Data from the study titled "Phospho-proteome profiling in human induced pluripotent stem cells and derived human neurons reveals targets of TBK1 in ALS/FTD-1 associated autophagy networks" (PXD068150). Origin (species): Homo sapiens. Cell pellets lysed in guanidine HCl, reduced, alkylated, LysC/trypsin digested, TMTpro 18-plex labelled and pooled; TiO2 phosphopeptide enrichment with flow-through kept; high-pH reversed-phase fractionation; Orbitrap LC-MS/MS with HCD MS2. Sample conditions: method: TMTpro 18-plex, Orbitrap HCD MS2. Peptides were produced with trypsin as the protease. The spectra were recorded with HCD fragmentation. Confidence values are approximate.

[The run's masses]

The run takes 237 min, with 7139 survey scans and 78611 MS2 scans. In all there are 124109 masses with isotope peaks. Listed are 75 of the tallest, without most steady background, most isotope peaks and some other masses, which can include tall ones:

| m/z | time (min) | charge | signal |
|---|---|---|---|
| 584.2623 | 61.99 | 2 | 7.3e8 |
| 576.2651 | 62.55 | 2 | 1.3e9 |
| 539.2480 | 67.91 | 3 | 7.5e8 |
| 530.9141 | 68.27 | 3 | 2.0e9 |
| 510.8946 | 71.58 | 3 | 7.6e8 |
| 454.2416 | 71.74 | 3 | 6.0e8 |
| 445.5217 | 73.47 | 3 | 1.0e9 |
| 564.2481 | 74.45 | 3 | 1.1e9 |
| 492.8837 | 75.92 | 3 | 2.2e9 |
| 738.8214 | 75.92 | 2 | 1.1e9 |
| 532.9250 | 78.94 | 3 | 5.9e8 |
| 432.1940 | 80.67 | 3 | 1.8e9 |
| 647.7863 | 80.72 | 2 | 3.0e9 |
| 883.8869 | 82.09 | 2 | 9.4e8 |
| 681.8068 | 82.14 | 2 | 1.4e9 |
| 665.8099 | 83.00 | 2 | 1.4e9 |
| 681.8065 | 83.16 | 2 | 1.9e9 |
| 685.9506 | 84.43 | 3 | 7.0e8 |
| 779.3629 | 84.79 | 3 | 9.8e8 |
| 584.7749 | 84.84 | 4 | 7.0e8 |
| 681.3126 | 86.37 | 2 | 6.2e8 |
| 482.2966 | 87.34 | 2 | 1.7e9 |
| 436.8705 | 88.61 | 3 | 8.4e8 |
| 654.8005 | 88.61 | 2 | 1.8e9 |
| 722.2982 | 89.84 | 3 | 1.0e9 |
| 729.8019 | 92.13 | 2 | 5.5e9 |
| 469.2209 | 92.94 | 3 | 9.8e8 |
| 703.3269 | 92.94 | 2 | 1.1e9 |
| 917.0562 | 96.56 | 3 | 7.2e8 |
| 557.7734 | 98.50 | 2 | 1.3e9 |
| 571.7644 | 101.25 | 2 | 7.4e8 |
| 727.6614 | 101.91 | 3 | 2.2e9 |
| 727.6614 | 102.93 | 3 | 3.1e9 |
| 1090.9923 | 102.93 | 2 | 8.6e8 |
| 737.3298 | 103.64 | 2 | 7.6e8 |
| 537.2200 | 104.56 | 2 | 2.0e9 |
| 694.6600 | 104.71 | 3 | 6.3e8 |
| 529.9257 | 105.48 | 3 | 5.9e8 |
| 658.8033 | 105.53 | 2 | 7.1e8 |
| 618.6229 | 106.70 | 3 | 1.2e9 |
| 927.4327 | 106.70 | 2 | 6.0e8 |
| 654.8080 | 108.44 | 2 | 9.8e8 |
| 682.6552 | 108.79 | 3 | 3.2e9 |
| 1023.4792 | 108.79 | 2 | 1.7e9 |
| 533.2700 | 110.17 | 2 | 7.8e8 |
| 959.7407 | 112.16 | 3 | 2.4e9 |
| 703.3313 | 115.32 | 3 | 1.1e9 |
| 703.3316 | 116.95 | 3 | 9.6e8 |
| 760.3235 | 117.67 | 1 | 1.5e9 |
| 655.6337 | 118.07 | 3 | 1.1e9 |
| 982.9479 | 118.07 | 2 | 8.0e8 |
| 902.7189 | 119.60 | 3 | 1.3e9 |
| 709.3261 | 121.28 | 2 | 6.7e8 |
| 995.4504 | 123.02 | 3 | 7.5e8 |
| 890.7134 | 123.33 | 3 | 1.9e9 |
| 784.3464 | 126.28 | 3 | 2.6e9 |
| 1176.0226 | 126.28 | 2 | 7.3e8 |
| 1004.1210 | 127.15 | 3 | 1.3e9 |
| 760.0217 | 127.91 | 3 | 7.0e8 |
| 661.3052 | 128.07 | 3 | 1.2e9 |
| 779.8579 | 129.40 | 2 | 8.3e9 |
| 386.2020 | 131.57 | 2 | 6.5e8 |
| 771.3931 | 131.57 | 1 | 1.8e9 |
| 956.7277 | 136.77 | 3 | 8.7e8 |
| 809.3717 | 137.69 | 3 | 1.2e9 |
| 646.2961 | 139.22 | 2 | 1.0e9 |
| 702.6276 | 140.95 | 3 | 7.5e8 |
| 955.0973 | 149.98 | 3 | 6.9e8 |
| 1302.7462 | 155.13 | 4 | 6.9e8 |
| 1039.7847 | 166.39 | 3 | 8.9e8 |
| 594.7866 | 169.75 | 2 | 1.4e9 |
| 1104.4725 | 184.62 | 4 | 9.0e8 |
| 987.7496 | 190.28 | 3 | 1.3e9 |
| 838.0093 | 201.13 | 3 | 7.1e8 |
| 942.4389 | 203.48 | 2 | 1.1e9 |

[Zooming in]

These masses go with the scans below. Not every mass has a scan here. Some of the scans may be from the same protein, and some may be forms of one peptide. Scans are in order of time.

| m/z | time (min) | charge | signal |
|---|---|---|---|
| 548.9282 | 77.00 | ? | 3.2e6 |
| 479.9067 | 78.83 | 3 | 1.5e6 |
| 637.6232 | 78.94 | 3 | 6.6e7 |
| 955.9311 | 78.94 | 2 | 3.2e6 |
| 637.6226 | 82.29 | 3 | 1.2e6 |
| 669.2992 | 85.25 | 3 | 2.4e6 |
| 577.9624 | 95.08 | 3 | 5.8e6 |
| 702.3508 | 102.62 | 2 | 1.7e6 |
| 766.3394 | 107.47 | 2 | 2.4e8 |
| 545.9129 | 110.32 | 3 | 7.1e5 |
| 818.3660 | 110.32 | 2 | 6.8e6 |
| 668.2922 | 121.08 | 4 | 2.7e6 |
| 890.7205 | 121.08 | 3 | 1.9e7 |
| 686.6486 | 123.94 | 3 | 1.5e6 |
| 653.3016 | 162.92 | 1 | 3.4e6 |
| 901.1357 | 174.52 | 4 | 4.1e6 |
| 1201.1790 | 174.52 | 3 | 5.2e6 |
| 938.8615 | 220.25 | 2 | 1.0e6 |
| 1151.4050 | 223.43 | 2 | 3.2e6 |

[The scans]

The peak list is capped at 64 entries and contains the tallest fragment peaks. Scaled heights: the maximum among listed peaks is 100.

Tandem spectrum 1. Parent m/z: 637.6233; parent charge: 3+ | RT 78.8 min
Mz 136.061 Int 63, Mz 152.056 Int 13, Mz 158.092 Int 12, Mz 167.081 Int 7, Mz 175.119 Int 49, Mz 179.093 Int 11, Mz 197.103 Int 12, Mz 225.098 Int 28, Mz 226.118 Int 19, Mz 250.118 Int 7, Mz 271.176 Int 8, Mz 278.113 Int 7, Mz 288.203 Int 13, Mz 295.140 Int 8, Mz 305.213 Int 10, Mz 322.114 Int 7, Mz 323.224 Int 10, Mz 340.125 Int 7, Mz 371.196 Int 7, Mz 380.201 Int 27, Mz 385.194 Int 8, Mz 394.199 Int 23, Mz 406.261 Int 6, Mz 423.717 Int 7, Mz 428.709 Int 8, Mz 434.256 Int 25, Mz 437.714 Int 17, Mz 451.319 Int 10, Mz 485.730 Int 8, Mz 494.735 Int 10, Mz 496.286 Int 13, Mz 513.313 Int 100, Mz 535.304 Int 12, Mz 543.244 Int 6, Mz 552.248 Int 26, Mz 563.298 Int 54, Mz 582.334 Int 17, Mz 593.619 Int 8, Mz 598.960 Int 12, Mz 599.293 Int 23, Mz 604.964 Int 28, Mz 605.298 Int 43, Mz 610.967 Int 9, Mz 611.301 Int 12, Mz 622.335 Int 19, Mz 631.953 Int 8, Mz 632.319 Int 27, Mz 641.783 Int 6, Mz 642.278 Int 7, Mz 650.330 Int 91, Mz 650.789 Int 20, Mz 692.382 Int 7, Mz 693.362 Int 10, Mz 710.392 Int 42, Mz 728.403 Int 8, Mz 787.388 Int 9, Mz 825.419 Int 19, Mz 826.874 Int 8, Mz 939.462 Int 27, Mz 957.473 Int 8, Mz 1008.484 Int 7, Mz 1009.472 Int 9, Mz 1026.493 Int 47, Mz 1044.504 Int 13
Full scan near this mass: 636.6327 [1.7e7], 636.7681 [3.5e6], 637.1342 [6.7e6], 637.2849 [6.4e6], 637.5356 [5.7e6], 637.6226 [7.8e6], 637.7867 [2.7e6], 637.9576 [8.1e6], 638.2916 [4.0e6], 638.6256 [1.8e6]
Possible sequences: {"[+304.2071]-EESHSNDQS[+79.9663]PQIR": "firm, 99%"}
Protein: Echinoderm microtubule-associated protein-like 4 (EML4, Q9HC35)
Peaks accounted for: 513.313 y4, 650.330 b3, 563.298 b2, 175.119 y1, 1026.493 y9-H3PO4, 605.298 prec-H3PO4³⁺ M+1, 710.392 y6-H3PO4, 225.098 int(SH), 604.964 prec-H3PO4³⁺, 632.319 b3-H2O, 939.462 y8-H3PO4, 552.248 b7²⁺, 434.256 b1, 394.199 b4²⁺, 650.789 b9-H3PO4²⁺, 622.335 a3, 226.118 int(PQ), 825.419 y7-H3PO4, 582.334 y5-H3PO4, 437.714 b5²⁺, 496.286 y4-NH3, 288.203 y2, 535.304 a2, 158.092 y1-NH3, 197.103 int(SH-CO), 305.213 intact tag, 494.735 b6²⁺, 787.388 b4, 428.709 b5-H2O²⁺, 485.730 b6-H2O²⁺, 385.194 b4-H2O²⁺, 631.953 prec-NH3³⁺, 271.176 y2-NH3, 406.261 a1, 543.244 b7-H2O²⁺

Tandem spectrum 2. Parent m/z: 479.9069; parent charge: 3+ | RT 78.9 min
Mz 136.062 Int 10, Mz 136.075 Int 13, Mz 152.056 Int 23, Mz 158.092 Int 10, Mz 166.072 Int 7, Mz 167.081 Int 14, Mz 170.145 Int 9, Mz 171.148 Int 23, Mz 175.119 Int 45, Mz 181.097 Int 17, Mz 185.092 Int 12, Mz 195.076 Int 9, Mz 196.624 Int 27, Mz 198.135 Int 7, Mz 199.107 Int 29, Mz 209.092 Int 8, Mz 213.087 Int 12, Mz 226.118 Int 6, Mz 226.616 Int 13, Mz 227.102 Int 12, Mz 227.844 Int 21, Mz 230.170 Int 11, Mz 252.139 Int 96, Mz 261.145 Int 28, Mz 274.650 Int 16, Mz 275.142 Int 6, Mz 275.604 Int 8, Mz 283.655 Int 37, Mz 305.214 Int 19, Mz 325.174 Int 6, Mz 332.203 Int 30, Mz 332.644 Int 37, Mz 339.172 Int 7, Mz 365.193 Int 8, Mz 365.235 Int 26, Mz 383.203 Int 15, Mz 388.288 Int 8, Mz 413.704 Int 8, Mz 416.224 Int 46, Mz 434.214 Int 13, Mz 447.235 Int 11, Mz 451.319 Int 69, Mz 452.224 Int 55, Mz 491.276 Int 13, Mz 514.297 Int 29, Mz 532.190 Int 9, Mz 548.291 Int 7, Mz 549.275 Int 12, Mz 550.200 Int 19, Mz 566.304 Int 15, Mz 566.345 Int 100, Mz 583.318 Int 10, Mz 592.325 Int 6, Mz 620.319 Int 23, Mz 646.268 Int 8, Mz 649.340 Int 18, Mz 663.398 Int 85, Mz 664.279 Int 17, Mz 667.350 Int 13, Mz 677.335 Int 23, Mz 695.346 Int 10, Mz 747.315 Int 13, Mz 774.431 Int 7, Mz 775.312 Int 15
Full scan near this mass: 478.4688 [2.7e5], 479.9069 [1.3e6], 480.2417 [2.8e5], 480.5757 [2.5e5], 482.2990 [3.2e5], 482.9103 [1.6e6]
Possible sequences: no peptide assigned

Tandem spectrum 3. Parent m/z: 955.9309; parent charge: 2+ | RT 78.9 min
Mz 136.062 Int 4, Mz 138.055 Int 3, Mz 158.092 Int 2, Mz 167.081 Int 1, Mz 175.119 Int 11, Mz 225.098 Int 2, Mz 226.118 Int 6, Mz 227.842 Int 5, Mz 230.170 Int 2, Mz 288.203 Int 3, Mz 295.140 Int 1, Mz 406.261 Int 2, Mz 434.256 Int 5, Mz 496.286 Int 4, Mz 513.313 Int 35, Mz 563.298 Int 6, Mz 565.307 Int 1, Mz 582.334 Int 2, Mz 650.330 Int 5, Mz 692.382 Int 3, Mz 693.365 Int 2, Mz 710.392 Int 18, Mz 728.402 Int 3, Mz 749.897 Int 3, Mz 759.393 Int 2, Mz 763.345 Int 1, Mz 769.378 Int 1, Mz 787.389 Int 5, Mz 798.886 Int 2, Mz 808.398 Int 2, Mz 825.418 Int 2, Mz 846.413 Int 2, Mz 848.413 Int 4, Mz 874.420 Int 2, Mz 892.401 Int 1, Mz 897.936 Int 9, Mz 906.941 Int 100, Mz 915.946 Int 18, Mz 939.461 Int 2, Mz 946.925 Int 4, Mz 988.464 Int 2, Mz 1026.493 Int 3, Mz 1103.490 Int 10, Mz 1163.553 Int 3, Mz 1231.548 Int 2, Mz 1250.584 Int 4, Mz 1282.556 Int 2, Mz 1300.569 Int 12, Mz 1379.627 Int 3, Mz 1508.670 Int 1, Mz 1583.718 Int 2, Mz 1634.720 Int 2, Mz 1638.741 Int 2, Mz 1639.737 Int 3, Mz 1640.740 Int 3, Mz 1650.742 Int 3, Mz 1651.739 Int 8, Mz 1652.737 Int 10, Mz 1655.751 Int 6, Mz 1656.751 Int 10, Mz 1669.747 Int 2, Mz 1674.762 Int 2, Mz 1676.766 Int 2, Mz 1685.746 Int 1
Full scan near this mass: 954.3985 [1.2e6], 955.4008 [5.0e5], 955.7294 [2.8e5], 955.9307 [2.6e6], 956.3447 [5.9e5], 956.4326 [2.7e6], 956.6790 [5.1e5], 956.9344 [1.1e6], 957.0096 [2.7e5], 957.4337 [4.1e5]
The same neutral mass as scan 1, in a different charge state and at about the same time. Recurring here: that scan's b1, b2, b3, b4, y1, y2 and y4.
Possible sequences: {"[+304.2071]-EESHSNDQS[+79.9663]PQIR": "firm, 99%"}
Protein: Echinoderm microtubule-associated protein-like 4 (EML4, Q9HC35)
Peaks accounted for: 906.941 prec-H3PO4²⁺, 513.313 y4, 710.392 y6-H3PO4, 1300.569 b9-H3PO4, 175.119 y1, 1103.490 b7, 563.298 b2, 226.118 int(PQ), 650.330 b3, 434.256 b1, 787.389 b4, 1250.584 y11-H3PO4, 946.925 prec-H2O²⁺, 496.286 y4-NH3, 1026.493 y9-H3PO4, 1379.627 y12-H3PO4, 288.203 y2, 1163.553 y10-H3PO4, 225.098 int(SH), 874.420 b5, 759.393 a4, 988.464 b6, 582.334 y5-H3PO4, 1231.548 b8, 939.461 y8-H3PO4, 406.261 a1, 158.092 y1-NH3, 825.418 y7-H3PO4, 763.345 b11-H3PO4²⁺, 769.378 b4-H2O

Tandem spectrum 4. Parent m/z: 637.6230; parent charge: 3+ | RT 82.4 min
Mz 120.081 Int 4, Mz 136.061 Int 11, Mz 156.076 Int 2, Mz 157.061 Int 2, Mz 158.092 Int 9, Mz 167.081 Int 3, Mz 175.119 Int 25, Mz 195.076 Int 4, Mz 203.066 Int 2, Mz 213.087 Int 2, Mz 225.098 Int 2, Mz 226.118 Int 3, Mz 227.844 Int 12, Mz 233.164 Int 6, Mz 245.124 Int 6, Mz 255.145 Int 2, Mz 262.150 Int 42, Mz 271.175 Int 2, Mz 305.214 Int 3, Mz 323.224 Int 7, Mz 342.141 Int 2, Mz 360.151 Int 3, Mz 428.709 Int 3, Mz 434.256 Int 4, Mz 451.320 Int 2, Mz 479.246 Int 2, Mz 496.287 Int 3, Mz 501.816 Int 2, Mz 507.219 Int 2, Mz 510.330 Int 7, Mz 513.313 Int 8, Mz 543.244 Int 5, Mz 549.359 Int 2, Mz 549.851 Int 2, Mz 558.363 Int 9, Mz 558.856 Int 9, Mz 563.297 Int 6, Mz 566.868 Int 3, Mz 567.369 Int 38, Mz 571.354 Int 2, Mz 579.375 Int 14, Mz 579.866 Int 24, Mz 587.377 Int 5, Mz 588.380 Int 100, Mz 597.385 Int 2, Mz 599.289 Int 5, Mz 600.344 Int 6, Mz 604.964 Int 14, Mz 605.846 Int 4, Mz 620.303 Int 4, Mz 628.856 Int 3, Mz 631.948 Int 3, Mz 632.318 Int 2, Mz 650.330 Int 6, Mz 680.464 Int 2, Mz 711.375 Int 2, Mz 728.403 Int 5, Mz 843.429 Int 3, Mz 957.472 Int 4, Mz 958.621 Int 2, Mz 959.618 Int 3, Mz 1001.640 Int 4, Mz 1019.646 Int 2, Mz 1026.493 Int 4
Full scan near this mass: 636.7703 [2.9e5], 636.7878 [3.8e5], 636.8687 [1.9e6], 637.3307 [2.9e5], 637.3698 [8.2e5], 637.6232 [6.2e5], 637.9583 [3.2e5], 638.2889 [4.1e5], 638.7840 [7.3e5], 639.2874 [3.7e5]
Same neutral mass as scan 3, in a different charge state, but 3 min later. A modification may sit on another residue here, which would move the fragments between the two sites. Shared peaks include scan 3's b1, b2, b3, y1 and y4.
Possible sequences: {"[+304.2071]-EESHS[+79.9663]NDQSPQIR": "firm, 98%"}
Protein: Echinoderm microtubule-associated protein-like 4 (EML4, Q9HC35)
Peaks accounted for: 175.119 y1, 604.964 prec-H3PO4³⁺, 158.092 y1-NH3, 513.313 y4, 650.330 b3, 563.297 b2, 600.344 y5, 543.244 b7-H3PO4²⁺, 728.403 y6, 1026.493 y9-H3PO4, 434.256 b1, 957.472 y8, 496.287 y4-NH3, 843.429 y7, 428.709 b5-H3PO4²⁺, 305.214 intact tag, 631.948 prec-NH3³⁺, 632.318 b3-H2O, 711.375 y6-NH3, 271.175 y2-NH3

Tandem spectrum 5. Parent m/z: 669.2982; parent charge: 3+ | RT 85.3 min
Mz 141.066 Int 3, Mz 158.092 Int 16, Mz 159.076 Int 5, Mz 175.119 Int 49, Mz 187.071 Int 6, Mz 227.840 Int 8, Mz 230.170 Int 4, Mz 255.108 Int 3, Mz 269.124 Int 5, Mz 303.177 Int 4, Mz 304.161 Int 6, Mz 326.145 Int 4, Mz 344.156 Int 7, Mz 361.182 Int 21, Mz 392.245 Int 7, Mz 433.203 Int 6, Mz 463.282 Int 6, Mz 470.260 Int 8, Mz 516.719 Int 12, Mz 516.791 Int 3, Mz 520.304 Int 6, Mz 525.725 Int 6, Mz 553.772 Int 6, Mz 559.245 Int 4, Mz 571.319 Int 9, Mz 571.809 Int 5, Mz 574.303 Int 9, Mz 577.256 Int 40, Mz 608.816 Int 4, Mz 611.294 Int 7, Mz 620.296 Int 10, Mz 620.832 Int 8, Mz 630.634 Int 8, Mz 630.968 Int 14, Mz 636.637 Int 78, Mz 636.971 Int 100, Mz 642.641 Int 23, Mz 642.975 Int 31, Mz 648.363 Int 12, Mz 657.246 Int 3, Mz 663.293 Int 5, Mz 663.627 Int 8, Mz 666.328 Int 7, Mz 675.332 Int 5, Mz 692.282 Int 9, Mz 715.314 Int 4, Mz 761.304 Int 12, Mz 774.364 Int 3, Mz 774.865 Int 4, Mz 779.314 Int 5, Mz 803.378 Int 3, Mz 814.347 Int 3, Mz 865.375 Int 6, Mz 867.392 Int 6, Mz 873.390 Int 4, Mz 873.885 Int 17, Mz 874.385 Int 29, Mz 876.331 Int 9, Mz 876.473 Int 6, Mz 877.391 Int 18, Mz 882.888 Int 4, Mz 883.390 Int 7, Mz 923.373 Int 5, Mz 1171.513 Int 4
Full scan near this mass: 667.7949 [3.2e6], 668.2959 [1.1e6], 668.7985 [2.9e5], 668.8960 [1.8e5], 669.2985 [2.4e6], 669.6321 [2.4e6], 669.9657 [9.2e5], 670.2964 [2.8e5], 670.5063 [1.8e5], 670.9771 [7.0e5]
Possible sequences: no reliable match

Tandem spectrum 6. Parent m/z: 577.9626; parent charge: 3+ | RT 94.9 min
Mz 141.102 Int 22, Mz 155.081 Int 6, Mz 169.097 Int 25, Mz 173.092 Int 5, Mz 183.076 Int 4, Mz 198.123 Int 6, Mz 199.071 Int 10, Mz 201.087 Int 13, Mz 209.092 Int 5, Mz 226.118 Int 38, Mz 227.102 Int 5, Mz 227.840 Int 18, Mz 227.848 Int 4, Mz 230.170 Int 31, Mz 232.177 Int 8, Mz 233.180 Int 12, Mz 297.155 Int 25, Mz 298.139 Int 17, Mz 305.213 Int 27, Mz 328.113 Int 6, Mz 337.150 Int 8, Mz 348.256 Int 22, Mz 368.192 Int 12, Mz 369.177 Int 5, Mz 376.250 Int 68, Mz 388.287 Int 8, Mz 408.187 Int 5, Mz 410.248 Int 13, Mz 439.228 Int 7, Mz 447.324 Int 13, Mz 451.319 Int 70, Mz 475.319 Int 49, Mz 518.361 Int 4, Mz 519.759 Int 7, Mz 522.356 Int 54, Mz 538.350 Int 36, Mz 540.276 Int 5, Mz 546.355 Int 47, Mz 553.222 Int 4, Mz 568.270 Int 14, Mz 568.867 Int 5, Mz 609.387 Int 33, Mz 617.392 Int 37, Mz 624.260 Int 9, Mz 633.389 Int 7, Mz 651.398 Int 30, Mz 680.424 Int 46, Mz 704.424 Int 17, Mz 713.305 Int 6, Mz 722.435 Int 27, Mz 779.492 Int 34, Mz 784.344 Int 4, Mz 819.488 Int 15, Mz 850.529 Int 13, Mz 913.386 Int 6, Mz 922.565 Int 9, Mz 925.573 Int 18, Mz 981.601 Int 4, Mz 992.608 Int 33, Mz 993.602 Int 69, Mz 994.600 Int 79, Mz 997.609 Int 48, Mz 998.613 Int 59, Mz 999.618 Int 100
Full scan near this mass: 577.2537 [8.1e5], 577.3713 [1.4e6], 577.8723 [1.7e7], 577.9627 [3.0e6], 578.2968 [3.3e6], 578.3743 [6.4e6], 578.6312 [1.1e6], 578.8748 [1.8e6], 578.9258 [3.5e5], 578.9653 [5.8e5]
Possible sequences: {"ESEPQAAAEPAEAK[+304.2071]": "firm, 99%"}
Protein: Brain acid soluble protein 1 (BASP1, P80723)
Peaks accounted for: 451.319 y1, 522.356 y2, 651.398 y3, 305.213 intact tag, 722.435 y4, 704.424 y4-H2O, 819.488 y5, 410.248 y5²⁺, 199.071 b2-H2O, 624.260 b6-H2O, 633.389 y3-H2O, 713.305 b7, 913.386 b9, 328.113 b3-H2O, 784.344 b8, 553.222 b5-H2O

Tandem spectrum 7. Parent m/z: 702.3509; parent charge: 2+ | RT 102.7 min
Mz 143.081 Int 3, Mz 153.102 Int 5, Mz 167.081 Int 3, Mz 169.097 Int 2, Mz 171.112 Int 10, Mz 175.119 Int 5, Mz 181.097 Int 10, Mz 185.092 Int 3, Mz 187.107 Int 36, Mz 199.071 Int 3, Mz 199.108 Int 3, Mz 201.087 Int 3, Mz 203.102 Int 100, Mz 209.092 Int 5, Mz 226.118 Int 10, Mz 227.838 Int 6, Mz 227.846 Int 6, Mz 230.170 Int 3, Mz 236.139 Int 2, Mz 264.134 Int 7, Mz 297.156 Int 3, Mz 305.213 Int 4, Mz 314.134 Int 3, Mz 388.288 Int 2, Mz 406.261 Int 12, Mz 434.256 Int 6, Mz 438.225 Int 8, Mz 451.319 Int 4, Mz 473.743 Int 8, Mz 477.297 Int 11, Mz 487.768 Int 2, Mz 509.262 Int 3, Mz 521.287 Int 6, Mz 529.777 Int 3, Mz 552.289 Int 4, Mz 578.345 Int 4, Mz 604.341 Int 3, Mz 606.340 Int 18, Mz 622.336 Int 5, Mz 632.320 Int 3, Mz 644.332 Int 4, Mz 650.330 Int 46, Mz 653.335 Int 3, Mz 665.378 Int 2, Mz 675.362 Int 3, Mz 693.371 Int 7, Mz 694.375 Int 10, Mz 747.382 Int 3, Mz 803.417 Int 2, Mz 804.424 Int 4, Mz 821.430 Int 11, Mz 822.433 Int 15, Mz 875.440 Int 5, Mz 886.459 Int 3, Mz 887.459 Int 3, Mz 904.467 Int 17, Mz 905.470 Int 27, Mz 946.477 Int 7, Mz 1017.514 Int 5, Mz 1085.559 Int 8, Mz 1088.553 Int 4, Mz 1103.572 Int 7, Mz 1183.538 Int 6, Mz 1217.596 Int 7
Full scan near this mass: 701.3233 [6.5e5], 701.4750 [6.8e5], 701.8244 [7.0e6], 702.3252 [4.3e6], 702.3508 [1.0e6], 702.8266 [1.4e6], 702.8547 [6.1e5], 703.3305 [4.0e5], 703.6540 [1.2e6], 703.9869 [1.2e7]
Possible sequences: {"[+304.2071]-ESEPQAAAEPA": "firm, 99%"}
Protein: Brain acid soluble protein 1 (BASP1, P80723)
Peaks accounted for: 650.330 b3, 187.107 y2, 406.261 a1, 946.477 b6, 1217.596 b9, 434.256 b1, 521.287 b2, 1017.514 b7, 875.440 b5, 622.336 a3, 305.213 intact tag, 1088.553 b8, 297.156 int(PQA), 314.134 int(SEP), 747.382 b4, 632.320 b3-H2O, 169.097 y2-H2O

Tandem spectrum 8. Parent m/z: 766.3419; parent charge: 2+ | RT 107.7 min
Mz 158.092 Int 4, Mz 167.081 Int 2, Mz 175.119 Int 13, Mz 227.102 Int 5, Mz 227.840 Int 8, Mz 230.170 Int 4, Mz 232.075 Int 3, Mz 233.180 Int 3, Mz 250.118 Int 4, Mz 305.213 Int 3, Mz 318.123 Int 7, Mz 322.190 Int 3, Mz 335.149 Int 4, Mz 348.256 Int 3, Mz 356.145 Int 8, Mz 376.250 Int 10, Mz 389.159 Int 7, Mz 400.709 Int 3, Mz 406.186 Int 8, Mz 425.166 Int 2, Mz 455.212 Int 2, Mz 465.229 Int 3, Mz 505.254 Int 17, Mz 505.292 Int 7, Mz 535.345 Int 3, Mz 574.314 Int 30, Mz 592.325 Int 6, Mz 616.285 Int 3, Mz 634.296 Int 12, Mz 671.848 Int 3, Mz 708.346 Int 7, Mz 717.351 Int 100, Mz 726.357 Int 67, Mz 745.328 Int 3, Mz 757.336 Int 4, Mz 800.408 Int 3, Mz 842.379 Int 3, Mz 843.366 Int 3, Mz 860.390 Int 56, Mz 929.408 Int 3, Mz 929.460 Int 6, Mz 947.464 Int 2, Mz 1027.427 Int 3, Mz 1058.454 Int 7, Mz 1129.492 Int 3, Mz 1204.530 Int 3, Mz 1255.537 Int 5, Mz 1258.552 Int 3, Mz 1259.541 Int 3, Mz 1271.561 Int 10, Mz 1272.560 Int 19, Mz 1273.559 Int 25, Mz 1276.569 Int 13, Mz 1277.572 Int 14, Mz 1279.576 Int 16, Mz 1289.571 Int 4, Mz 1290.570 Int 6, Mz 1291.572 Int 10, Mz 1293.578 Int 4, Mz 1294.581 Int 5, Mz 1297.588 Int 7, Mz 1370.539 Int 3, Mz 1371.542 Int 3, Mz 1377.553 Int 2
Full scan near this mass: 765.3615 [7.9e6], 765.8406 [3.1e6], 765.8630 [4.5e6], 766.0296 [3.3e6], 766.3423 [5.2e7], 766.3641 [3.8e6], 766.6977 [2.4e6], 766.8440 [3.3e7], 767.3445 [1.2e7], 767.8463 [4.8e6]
Possible sequences: {"[+304.2071]-AES[+79.9663]PEEVAC[+57.0215]R": "firm, 99%"}
Protein: E3 ubiquitin-protein ligase HUWE1 (HUWE1, Q7Z6Z7)
Peaks accounted for: 717.351 prec-H3PO4²⁺, 860.390 y7, 574.314 b3-H3PO4, 505.254 y4, 175.119 y1, 634.296 y5, 376.250 b1, 406.186 y3, 356.145 int(PEE), 505.292 b2, 389.159 y3-NH3, 318.123 y2-NH3, 1058.454 y9-H3PO4, 227.102 int(PE), 757.336 prec-H2O²⁺, 158.092 y1-NH3, 335.149 y2, 305.213 intact tag, 348.256 a1, 232.075 int(AC[+57.0215]), 616.285 y5-H2O, 842.379 y7-H2O, 929.408 y8-H3PO4, 800.408 b5-H3PO4, 1027.427 b6, 745.328 y6-H2O, 843.366 y7-NH3, 455.212 int(PEEV)

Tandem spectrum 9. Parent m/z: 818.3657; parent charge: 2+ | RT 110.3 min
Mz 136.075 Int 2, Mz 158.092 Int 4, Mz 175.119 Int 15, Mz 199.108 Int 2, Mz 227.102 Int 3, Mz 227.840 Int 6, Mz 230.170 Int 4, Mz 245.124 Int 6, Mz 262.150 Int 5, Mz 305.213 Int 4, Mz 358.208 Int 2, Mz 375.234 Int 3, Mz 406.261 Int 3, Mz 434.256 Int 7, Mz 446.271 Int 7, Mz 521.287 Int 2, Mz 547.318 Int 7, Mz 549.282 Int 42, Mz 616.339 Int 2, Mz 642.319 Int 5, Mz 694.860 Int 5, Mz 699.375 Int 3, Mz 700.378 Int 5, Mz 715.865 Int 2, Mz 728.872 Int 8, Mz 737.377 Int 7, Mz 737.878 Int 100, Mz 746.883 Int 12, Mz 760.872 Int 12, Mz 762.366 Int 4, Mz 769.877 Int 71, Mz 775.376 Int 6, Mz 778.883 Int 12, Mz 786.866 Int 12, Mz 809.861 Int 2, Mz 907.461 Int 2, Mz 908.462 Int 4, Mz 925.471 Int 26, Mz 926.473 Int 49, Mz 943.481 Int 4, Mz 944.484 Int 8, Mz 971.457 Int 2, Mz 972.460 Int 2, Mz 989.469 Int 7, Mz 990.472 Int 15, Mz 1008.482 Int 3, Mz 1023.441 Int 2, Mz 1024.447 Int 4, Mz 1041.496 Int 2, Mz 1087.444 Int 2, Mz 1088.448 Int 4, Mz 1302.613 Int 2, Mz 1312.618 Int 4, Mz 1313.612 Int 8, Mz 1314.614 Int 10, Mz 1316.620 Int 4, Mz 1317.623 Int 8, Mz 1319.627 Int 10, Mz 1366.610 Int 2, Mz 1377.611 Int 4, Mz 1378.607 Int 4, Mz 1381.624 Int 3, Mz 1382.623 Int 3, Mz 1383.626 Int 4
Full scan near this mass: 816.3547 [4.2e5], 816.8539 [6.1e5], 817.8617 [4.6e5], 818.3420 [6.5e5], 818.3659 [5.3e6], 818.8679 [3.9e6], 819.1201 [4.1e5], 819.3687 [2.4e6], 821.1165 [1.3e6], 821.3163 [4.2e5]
Possible sequences: {"[+304.2071]-EDPEM[+15.9949]S[+79.9663]TALSR": "firm, 98%"}
Protein: Protein FAM131B (FAM131B, Q86XD5)
Peaks accounted for: 549.282 b2, 175.119 y1, 434.256 b1, 547.318 y5, 989.469 y9-H3PO4, 446.271 y4, 245.124 y2-NH3, 775.376 b4, 262.150 y2, 158.092 y1-NH3, 305.213 intact tag, 375.234 y3, 406.261 a1, 358.208 y3-NH3, 521.287 a2, 1023.441 y9-CH4SO, 616.339 y6-H3PO4, 1087.444 y9

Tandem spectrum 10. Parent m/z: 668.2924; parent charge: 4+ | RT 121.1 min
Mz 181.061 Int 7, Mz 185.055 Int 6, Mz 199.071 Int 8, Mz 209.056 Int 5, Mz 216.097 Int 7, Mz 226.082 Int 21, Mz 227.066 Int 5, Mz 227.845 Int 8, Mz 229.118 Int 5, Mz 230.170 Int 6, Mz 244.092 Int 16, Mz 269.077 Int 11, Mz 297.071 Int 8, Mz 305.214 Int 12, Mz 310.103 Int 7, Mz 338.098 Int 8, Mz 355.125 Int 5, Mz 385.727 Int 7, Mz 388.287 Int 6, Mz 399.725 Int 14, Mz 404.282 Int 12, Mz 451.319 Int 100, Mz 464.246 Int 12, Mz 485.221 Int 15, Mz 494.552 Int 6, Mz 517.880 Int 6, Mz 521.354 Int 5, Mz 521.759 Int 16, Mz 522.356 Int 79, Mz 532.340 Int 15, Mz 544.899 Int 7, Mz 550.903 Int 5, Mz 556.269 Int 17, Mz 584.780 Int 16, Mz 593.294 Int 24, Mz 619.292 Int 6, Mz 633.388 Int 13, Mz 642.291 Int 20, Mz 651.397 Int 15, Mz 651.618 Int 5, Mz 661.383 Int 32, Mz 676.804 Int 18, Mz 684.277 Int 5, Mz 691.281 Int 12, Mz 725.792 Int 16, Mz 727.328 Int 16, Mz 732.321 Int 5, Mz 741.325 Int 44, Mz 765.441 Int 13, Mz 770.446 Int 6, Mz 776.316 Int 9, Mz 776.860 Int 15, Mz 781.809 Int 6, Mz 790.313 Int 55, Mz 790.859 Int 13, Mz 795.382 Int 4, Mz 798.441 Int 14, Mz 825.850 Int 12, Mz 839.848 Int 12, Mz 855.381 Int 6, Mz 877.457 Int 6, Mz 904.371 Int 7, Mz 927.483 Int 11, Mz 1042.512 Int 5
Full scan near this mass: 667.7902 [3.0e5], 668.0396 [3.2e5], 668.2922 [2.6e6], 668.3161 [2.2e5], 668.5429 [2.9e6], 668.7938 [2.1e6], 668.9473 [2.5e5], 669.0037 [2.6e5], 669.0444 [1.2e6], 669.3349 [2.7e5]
Possible sequences: {"[+304.2071]-VQEHEDS[+79.9663]GDS[+79.9663]EVENEAK[+304.2071]": "firm, 99%"}
Protein: U3 small nucleolar RNA-associated protein 18 homolog (UTP18, Q9Y5J1)
Peaks accounted for: 451.319 y1, 522.356 y2, 790.313 b11-H3PO4²⁺, 661.383 b3, 226.082 int(EN-H2O), 642.291 b9-H3PO4²⁺, 556.269 b7-H3PO4²⁺, 521.759 b6²⁺, 244.092 int(EN), 584.780 b8-H3PO4²⁺, 725.792 b10-H3PO4²⁺, 651.397 y3, 532.340 b2, 399.725 b4²⁺, 798.441 b4, 765.441 y4, 633.388 a3, 691.281 b9²⁺, 464.246 b5²⁺, 305.214 intact tag, 839.848 b12-H3PO4²⁺, 404.282 b1, 927.483 b5, 904.371 b13-H3PO4²⁺, 216.097 int(EN-CO), 770.446 a4, 877.457 y5-NH3, 1042.512 b6, 229.118 int(EV)

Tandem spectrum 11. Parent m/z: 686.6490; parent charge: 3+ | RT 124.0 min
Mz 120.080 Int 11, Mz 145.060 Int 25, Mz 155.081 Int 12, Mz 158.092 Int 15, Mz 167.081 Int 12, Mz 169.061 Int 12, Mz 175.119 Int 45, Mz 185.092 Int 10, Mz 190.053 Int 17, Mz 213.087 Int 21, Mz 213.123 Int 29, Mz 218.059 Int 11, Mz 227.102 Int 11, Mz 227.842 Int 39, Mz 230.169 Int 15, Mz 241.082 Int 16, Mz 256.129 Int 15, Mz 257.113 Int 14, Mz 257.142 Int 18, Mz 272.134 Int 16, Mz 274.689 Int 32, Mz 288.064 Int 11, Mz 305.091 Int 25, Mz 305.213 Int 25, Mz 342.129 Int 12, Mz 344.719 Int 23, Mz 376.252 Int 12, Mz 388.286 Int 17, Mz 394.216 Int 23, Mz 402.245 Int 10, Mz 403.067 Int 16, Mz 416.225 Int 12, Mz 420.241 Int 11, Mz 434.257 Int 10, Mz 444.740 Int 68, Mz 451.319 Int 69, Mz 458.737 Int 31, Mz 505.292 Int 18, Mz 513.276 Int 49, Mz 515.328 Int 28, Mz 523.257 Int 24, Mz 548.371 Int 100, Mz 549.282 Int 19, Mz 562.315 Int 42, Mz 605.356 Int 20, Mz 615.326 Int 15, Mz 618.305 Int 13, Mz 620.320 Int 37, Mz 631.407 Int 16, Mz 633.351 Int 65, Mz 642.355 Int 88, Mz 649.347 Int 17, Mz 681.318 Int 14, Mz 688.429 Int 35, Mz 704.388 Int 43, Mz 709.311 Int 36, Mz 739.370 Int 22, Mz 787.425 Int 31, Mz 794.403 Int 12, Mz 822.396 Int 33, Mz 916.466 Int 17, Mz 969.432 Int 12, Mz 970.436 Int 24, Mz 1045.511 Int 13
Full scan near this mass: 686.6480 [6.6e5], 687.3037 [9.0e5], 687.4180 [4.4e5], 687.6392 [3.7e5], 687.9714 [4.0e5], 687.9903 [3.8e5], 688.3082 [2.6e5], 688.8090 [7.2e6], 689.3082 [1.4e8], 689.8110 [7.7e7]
Possible sequences: {"[+304.2071]-AEGAAT[+79.9663]EEEGT[+79.9663]PK[+304.2071]": "firm, 99%"}
Protein: Brain acid soluble protein 1 (BASP1, P80723)
Peaks accounted for: 548.371 y2, 451.319 y1, 633.351 b4, 704.388 b5, 562.315 b3, 688.429 y4-H3PO4, 274.689 y2²⁺, 787.425 b6-H3PO4, 305.213 intact tag, 344.719 y4-H3PO4²⁺, 605.356 a4, 505.292 b2, 916.466 b7-H3PO4, 631.407 y3-H3PO4, 1045.511 b8-H3PO4, 376.252 b1

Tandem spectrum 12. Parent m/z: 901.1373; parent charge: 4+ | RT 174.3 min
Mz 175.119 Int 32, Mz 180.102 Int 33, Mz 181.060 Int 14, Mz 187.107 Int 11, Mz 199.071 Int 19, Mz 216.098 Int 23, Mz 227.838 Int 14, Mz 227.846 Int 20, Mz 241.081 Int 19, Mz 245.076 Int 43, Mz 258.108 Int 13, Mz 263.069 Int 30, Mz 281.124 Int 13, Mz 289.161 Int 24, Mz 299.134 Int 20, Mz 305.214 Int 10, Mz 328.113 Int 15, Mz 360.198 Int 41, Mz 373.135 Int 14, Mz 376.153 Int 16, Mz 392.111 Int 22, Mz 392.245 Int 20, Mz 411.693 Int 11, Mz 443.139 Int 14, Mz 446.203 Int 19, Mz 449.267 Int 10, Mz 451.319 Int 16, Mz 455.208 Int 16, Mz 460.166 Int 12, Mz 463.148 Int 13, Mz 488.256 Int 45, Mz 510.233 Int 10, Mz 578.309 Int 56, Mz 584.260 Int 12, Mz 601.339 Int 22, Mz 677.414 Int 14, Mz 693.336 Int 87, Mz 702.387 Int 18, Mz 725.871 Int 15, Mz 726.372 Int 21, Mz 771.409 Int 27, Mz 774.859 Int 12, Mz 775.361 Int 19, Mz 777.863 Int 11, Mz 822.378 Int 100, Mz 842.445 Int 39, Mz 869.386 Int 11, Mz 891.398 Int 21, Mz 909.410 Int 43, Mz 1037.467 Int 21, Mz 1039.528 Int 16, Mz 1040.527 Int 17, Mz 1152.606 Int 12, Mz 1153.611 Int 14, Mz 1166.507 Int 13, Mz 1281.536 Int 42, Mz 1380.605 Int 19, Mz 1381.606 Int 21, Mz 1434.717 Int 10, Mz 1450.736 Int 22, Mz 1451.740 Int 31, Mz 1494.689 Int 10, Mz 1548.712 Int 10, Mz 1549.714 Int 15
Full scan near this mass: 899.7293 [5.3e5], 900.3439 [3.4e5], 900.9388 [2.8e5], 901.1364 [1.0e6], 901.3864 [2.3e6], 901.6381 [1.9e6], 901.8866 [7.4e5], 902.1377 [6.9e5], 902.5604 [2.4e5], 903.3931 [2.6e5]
Possible sequences: {"[+304.2071]-SGEDESQEDVLM[+15.9949]DEAPSNLS[+79.9663]QAS[+79.9663]TLQANR": "fair, 75%", "[+304.2071]-SGEDESQEDVLM[+15.9949]DEAPS[+79.9663]NLSQAS[+79.9663]TLQANR": "speculative, 25%"}
Protein: E3 ubiquitin-protein ligase HUWE1 (HUWE1, Q7Z6Z7)
Peaks accounted for under the best match: 822.378 b5, 693.336 b4, 578.309 b3, 488.256 y4, 909.410 b6, 245.076 int(ED), 1281.536 b9, 360.198 y3, 842.445 y8-H3PO4, 175.119 y1, 263.069 int(M[+15.9949]D), 771.409 y7-H3PO4, 289.161 y2, 216.098 int(SQ), 601.339 y5, 392.111 int(M[+15.9949]DE), 891.398 b6-H2O, 1381.606 b10 M+1, 1037.467 b7, 299.134 int(PSN), 392.245 b1, 775.361 y14-H3PO4²⁺ M+1, 1380.605 b10, 702.387 y6, 376.153 int(LM[+15.9949]D), 1549.714 y14-H3PO4 M+1, 373.135 int(QED), 463.148 int(M[+15.9949]DEA), 1166.507 b8, 281.124 int(PSN-H2O), 258.108 int(QE), 774.859 y14-H3PO4²⁺, 460.166 int(DESQ), 869.386 y7, 449.267 b2, 305.214 intact tag, 1548.712 y14-H3PO4

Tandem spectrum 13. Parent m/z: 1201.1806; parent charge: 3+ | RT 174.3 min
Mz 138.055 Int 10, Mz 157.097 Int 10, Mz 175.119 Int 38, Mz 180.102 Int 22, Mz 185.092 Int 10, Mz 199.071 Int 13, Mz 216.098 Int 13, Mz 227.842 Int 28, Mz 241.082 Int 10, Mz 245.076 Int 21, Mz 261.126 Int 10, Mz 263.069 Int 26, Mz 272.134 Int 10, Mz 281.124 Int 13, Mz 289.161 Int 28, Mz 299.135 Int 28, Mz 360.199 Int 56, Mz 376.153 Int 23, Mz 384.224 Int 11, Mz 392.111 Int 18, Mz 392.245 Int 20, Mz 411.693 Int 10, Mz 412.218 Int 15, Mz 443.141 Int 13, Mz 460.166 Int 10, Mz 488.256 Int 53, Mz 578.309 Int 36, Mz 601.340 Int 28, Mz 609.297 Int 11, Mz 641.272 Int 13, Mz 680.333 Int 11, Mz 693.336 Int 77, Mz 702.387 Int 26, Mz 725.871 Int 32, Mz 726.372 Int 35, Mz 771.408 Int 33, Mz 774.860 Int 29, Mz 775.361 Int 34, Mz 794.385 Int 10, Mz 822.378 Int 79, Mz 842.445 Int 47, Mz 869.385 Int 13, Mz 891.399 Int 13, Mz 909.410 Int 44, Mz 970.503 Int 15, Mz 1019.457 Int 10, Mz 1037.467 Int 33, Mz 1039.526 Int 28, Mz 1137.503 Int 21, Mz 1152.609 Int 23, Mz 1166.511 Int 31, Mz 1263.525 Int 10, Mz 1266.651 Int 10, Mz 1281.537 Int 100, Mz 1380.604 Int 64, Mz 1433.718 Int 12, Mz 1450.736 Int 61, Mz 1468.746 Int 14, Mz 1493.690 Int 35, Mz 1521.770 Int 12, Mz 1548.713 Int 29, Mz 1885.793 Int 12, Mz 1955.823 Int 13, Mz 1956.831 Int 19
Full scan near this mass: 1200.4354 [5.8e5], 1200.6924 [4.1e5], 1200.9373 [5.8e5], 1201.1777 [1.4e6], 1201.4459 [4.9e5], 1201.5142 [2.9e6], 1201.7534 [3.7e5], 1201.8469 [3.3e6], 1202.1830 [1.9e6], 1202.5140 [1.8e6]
Possible sequences: {"[+304.2071]-SGEDESQEDVLM[+15.9949]DEAPSNLS[+79.9663]QAS[+79.9663]TLQANR": "good, 95%"}
Protein: E3 ubiquitin-protein ligase HUWE1 (HUWE1, Q7Z6Z7)
Peaks accounted for: 1281.537 b9, 822.378 b5, 693.336 b4, 1380.604 b10, 360.199 y3, 488.256 y4, 842.445 y8-H3PO4, 909.410 b6, 175.119 y1, 578.309 b3, 1493.690 b11, 775.361 y14-H3PO4²⁺ M+1, 771.408 y7-H3PO4, 1037.467 b7, 1166.511 b8, 1548.713 y14-H3PO4, 774.860 y14-H3PO4²⁺, 289.161 y2, 299.135 int(PSN), 601.340 y5, 263.069 int(M[+15.9949]D), 702.387 y6, 376.153 int(LM[+15.9949]D), 245.076 int(ED), 1137.503 y10-H3PO4, 392.245 b1, 1956.831 b15 M+1, 392.111 int(M[+15.9949]DE), 412.218 int(PSNL), 970.503 y9-H3PO4, 1955.823 b15, 891.399 b6-H2O, 869.385 y7, 281.124 int(PSN-H2O), 216.098 int(SQ), 794.385 a5, 1263.525 b9-H2O, 185.092 int(PS), 460.166 int(DESQ), 1019.457 b7-H2O, 157.097 int(PS-CO), 261.126 int(LM[+15.9949]), 272.134 y2-NH3

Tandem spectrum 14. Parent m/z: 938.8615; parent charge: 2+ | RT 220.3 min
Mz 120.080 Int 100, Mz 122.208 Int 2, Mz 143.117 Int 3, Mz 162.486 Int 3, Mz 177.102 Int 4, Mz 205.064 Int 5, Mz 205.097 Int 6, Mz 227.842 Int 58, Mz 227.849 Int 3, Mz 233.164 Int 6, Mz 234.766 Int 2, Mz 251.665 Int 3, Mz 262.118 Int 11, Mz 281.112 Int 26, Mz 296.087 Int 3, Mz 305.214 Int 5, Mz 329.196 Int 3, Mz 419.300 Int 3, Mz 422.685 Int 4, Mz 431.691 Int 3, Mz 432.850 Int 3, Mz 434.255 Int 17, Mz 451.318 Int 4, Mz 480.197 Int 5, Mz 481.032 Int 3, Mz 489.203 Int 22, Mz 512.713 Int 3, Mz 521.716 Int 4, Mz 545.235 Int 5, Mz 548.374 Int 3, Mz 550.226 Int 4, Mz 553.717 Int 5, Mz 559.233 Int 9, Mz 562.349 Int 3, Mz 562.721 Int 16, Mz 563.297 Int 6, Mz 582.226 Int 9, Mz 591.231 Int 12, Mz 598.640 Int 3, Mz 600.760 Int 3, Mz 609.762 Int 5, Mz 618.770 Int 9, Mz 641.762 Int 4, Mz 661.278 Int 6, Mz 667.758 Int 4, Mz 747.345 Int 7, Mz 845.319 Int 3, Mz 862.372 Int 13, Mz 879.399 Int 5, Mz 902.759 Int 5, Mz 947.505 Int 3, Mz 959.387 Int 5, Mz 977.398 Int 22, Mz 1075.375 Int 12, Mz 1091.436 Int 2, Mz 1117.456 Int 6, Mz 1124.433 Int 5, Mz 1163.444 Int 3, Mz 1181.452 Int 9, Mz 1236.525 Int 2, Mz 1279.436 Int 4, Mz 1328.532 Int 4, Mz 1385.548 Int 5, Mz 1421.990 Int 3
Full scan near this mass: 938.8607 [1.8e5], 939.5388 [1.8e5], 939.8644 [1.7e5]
Possible sequences: {"[+304.2071]-EES[+79.9663]DDDM[+15.9949]GFGLFD": "firm, 99%"}
Protein: Large ribosomal subunit protein P2 (RPLP2, P05387) (or a close relative)
Peaks accounted for: 120.080 immonium F, 281.112 y2, 977.398 b6-H3PO4, 434.255 b1, 862.372 b5-H3PO4, 1075.375 b6, 262.118 int(GFG), 1181.452 b8-H3PO4, 747.345 b4-H3PO4, 205.097 int(GF), 563.297 b2, 1124.433 b7-H3PO4, 305.214 intact tag, 1385.548 b10-H3PO4, 205.064 int(M[+15.9949]G), 177.102 int(GF-CO), 1279.436 b8, 1328.532 b9-H3PO4, 845.319 b4

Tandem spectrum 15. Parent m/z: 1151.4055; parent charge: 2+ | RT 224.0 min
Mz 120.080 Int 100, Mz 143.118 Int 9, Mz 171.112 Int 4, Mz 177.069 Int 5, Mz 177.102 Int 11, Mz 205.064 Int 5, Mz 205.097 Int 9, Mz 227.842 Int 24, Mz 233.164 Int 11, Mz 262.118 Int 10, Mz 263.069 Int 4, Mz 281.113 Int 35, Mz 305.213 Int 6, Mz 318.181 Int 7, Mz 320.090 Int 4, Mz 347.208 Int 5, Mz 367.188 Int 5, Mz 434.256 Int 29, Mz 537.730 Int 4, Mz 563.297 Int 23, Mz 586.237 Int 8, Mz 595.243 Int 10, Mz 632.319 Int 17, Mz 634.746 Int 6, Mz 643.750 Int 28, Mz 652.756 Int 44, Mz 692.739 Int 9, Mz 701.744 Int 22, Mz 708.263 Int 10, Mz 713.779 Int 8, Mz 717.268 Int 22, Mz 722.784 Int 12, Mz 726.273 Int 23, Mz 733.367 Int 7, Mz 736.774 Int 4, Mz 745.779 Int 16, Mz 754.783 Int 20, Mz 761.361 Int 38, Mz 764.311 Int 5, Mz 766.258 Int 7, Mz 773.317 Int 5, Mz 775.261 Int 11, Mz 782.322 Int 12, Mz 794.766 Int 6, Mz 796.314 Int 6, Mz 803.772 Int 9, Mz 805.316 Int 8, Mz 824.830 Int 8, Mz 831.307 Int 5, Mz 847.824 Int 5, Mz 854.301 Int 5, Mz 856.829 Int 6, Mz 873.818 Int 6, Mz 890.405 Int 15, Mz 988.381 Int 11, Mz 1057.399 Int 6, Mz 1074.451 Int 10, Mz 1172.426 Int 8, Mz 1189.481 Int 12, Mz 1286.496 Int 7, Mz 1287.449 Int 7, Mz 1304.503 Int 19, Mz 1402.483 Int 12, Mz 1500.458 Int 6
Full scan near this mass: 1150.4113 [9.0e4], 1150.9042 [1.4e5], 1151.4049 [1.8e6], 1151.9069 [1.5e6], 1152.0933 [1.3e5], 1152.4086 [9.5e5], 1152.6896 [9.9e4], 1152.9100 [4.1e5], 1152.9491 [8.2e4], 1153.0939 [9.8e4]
Compared with scan 14, the neutral mass is about 425.09 Da heavier. The peaks in common include scan 14's b1, b2 and y2. Moved by the same mass: scan 14's b6 to 1500.458 (b9 here).
Possible sequences: {"[+304.2071]-EES[+79.9663]EES[+79.9663]DDDM[+15.9949]GFGLFD": "firm, 99%"}
Protein: Large ribosomal subunit protein P2 (RPLP2, P05387) (or a close relative)
Peaks accounted for: 120.080 immonium F, 761.361 b4-H3PO4, 281.113 y2, 434.256 b1, 563.297 b2, 632.319 b3-H3PO4, 890.405 b5-H3PO4, 1402.483 b9-H3PO4, 988.381 b5, 262.118 int(GFG), 1172.426 b7-H3PO4, 318.181 int(FGL), 1287.449 b8-H3PO4, 1057.399 b6-H3PO4, 305.213 intact tag, 1500.458 b9, 320.090 int(DM[+15.9949]G)

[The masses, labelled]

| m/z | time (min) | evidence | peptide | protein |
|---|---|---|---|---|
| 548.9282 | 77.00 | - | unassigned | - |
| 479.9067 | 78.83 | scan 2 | unassigned | - |
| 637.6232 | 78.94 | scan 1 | [+304.2071]-EESHSNDQS[+79.9663]PQIR | EML4 |
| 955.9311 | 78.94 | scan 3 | [+304.2071]-EESHSNDQS[+79.9663]PQIR | EML4 |
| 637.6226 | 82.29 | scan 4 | [+304.2071]-EESHS[+79.9663]NDQSPQIR | EML4 |
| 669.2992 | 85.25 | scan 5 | unassigned | - |
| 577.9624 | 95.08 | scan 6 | ESEPQAAAEPAEAK[+304.2071] | BASP1 |
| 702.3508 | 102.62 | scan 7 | [+304.2071]-ESEPQAAAEPA | BASP1 |
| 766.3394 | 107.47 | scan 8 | [+304.2071]-AES[+79.9663]PEEVAC[+57.0215]R | HUWE1 |
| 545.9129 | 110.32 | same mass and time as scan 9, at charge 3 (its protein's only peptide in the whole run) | [+304.2071]-EDPEM[+15.9949]S[+79.9663]TALSR | FAM131B (rests on one peptide) |
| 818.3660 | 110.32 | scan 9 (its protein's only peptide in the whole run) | [+304.2071]-EDPEM[+15.9949]S[+79.9663]TALSR | FAM131B (rests on one peptide) |
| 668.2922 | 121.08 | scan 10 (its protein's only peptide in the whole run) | [+304.2071]-VQEHEDS[+79.9663]GDS[+79.9663]EVENEAK[+304.2071] | UTP18 (rests on one peptide) |
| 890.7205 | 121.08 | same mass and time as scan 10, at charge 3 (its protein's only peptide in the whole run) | [+304.2071]-VQEHEDS[+79.9663]GDS[+79.9663]EVENEAK[+304.2071] | UTP18 (rests on one peptide) |
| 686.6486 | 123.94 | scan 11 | [+304.2071]-AEGAAT[+79.9663]EEEGT[+79.9663]PK[+304.2071] | BASP1 |
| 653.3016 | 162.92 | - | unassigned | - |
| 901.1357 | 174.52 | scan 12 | [+304.2071]-SGEDESQEDVLM[+15.9949]DEAPSNLS[+79.9663]QAS[+79.9663]TLQANR (site uncertain) | HUWE1 |
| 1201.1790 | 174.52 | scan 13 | [+304.2071]-SGEDESQEDVLM[+15.9949]DEAPSNLS[+79.9663]QAS[+79.9663]TLQANR | HUWE1 |
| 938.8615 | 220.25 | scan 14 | [+304.2071]-EES[+79.9663]DDDM[+15.9949]GFGLFD | RPLP2 (or a close relative) |
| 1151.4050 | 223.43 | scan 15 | [+304.2071]-EES[+79.9663]EES[+79.9663]DDDM[+15.9949]GFGLFD | RPLP2 (or a close relative) |

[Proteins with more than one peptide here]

- Scans 6, 7 and 11: 3 peptides of Brain acid soluble protein 1 (BASP1, P80723). These scans cover residues 26-52 of its 227 residues.
- Scans 8, 12 and 13: 2 peptides of E3 ubiquitin-protein ligase HUWE1 (HUWE1, Q7Z6Z7). These scans cover residues 1393-1402 and 2372-2400 of its 4374 residues.
- Scans 14 and 15: 2 peptides of Large ribosomal subunit protein P2 (RPLP2, P05387). These scans cover residues 100-115 of its 115 residues. Each could also come from a close relative.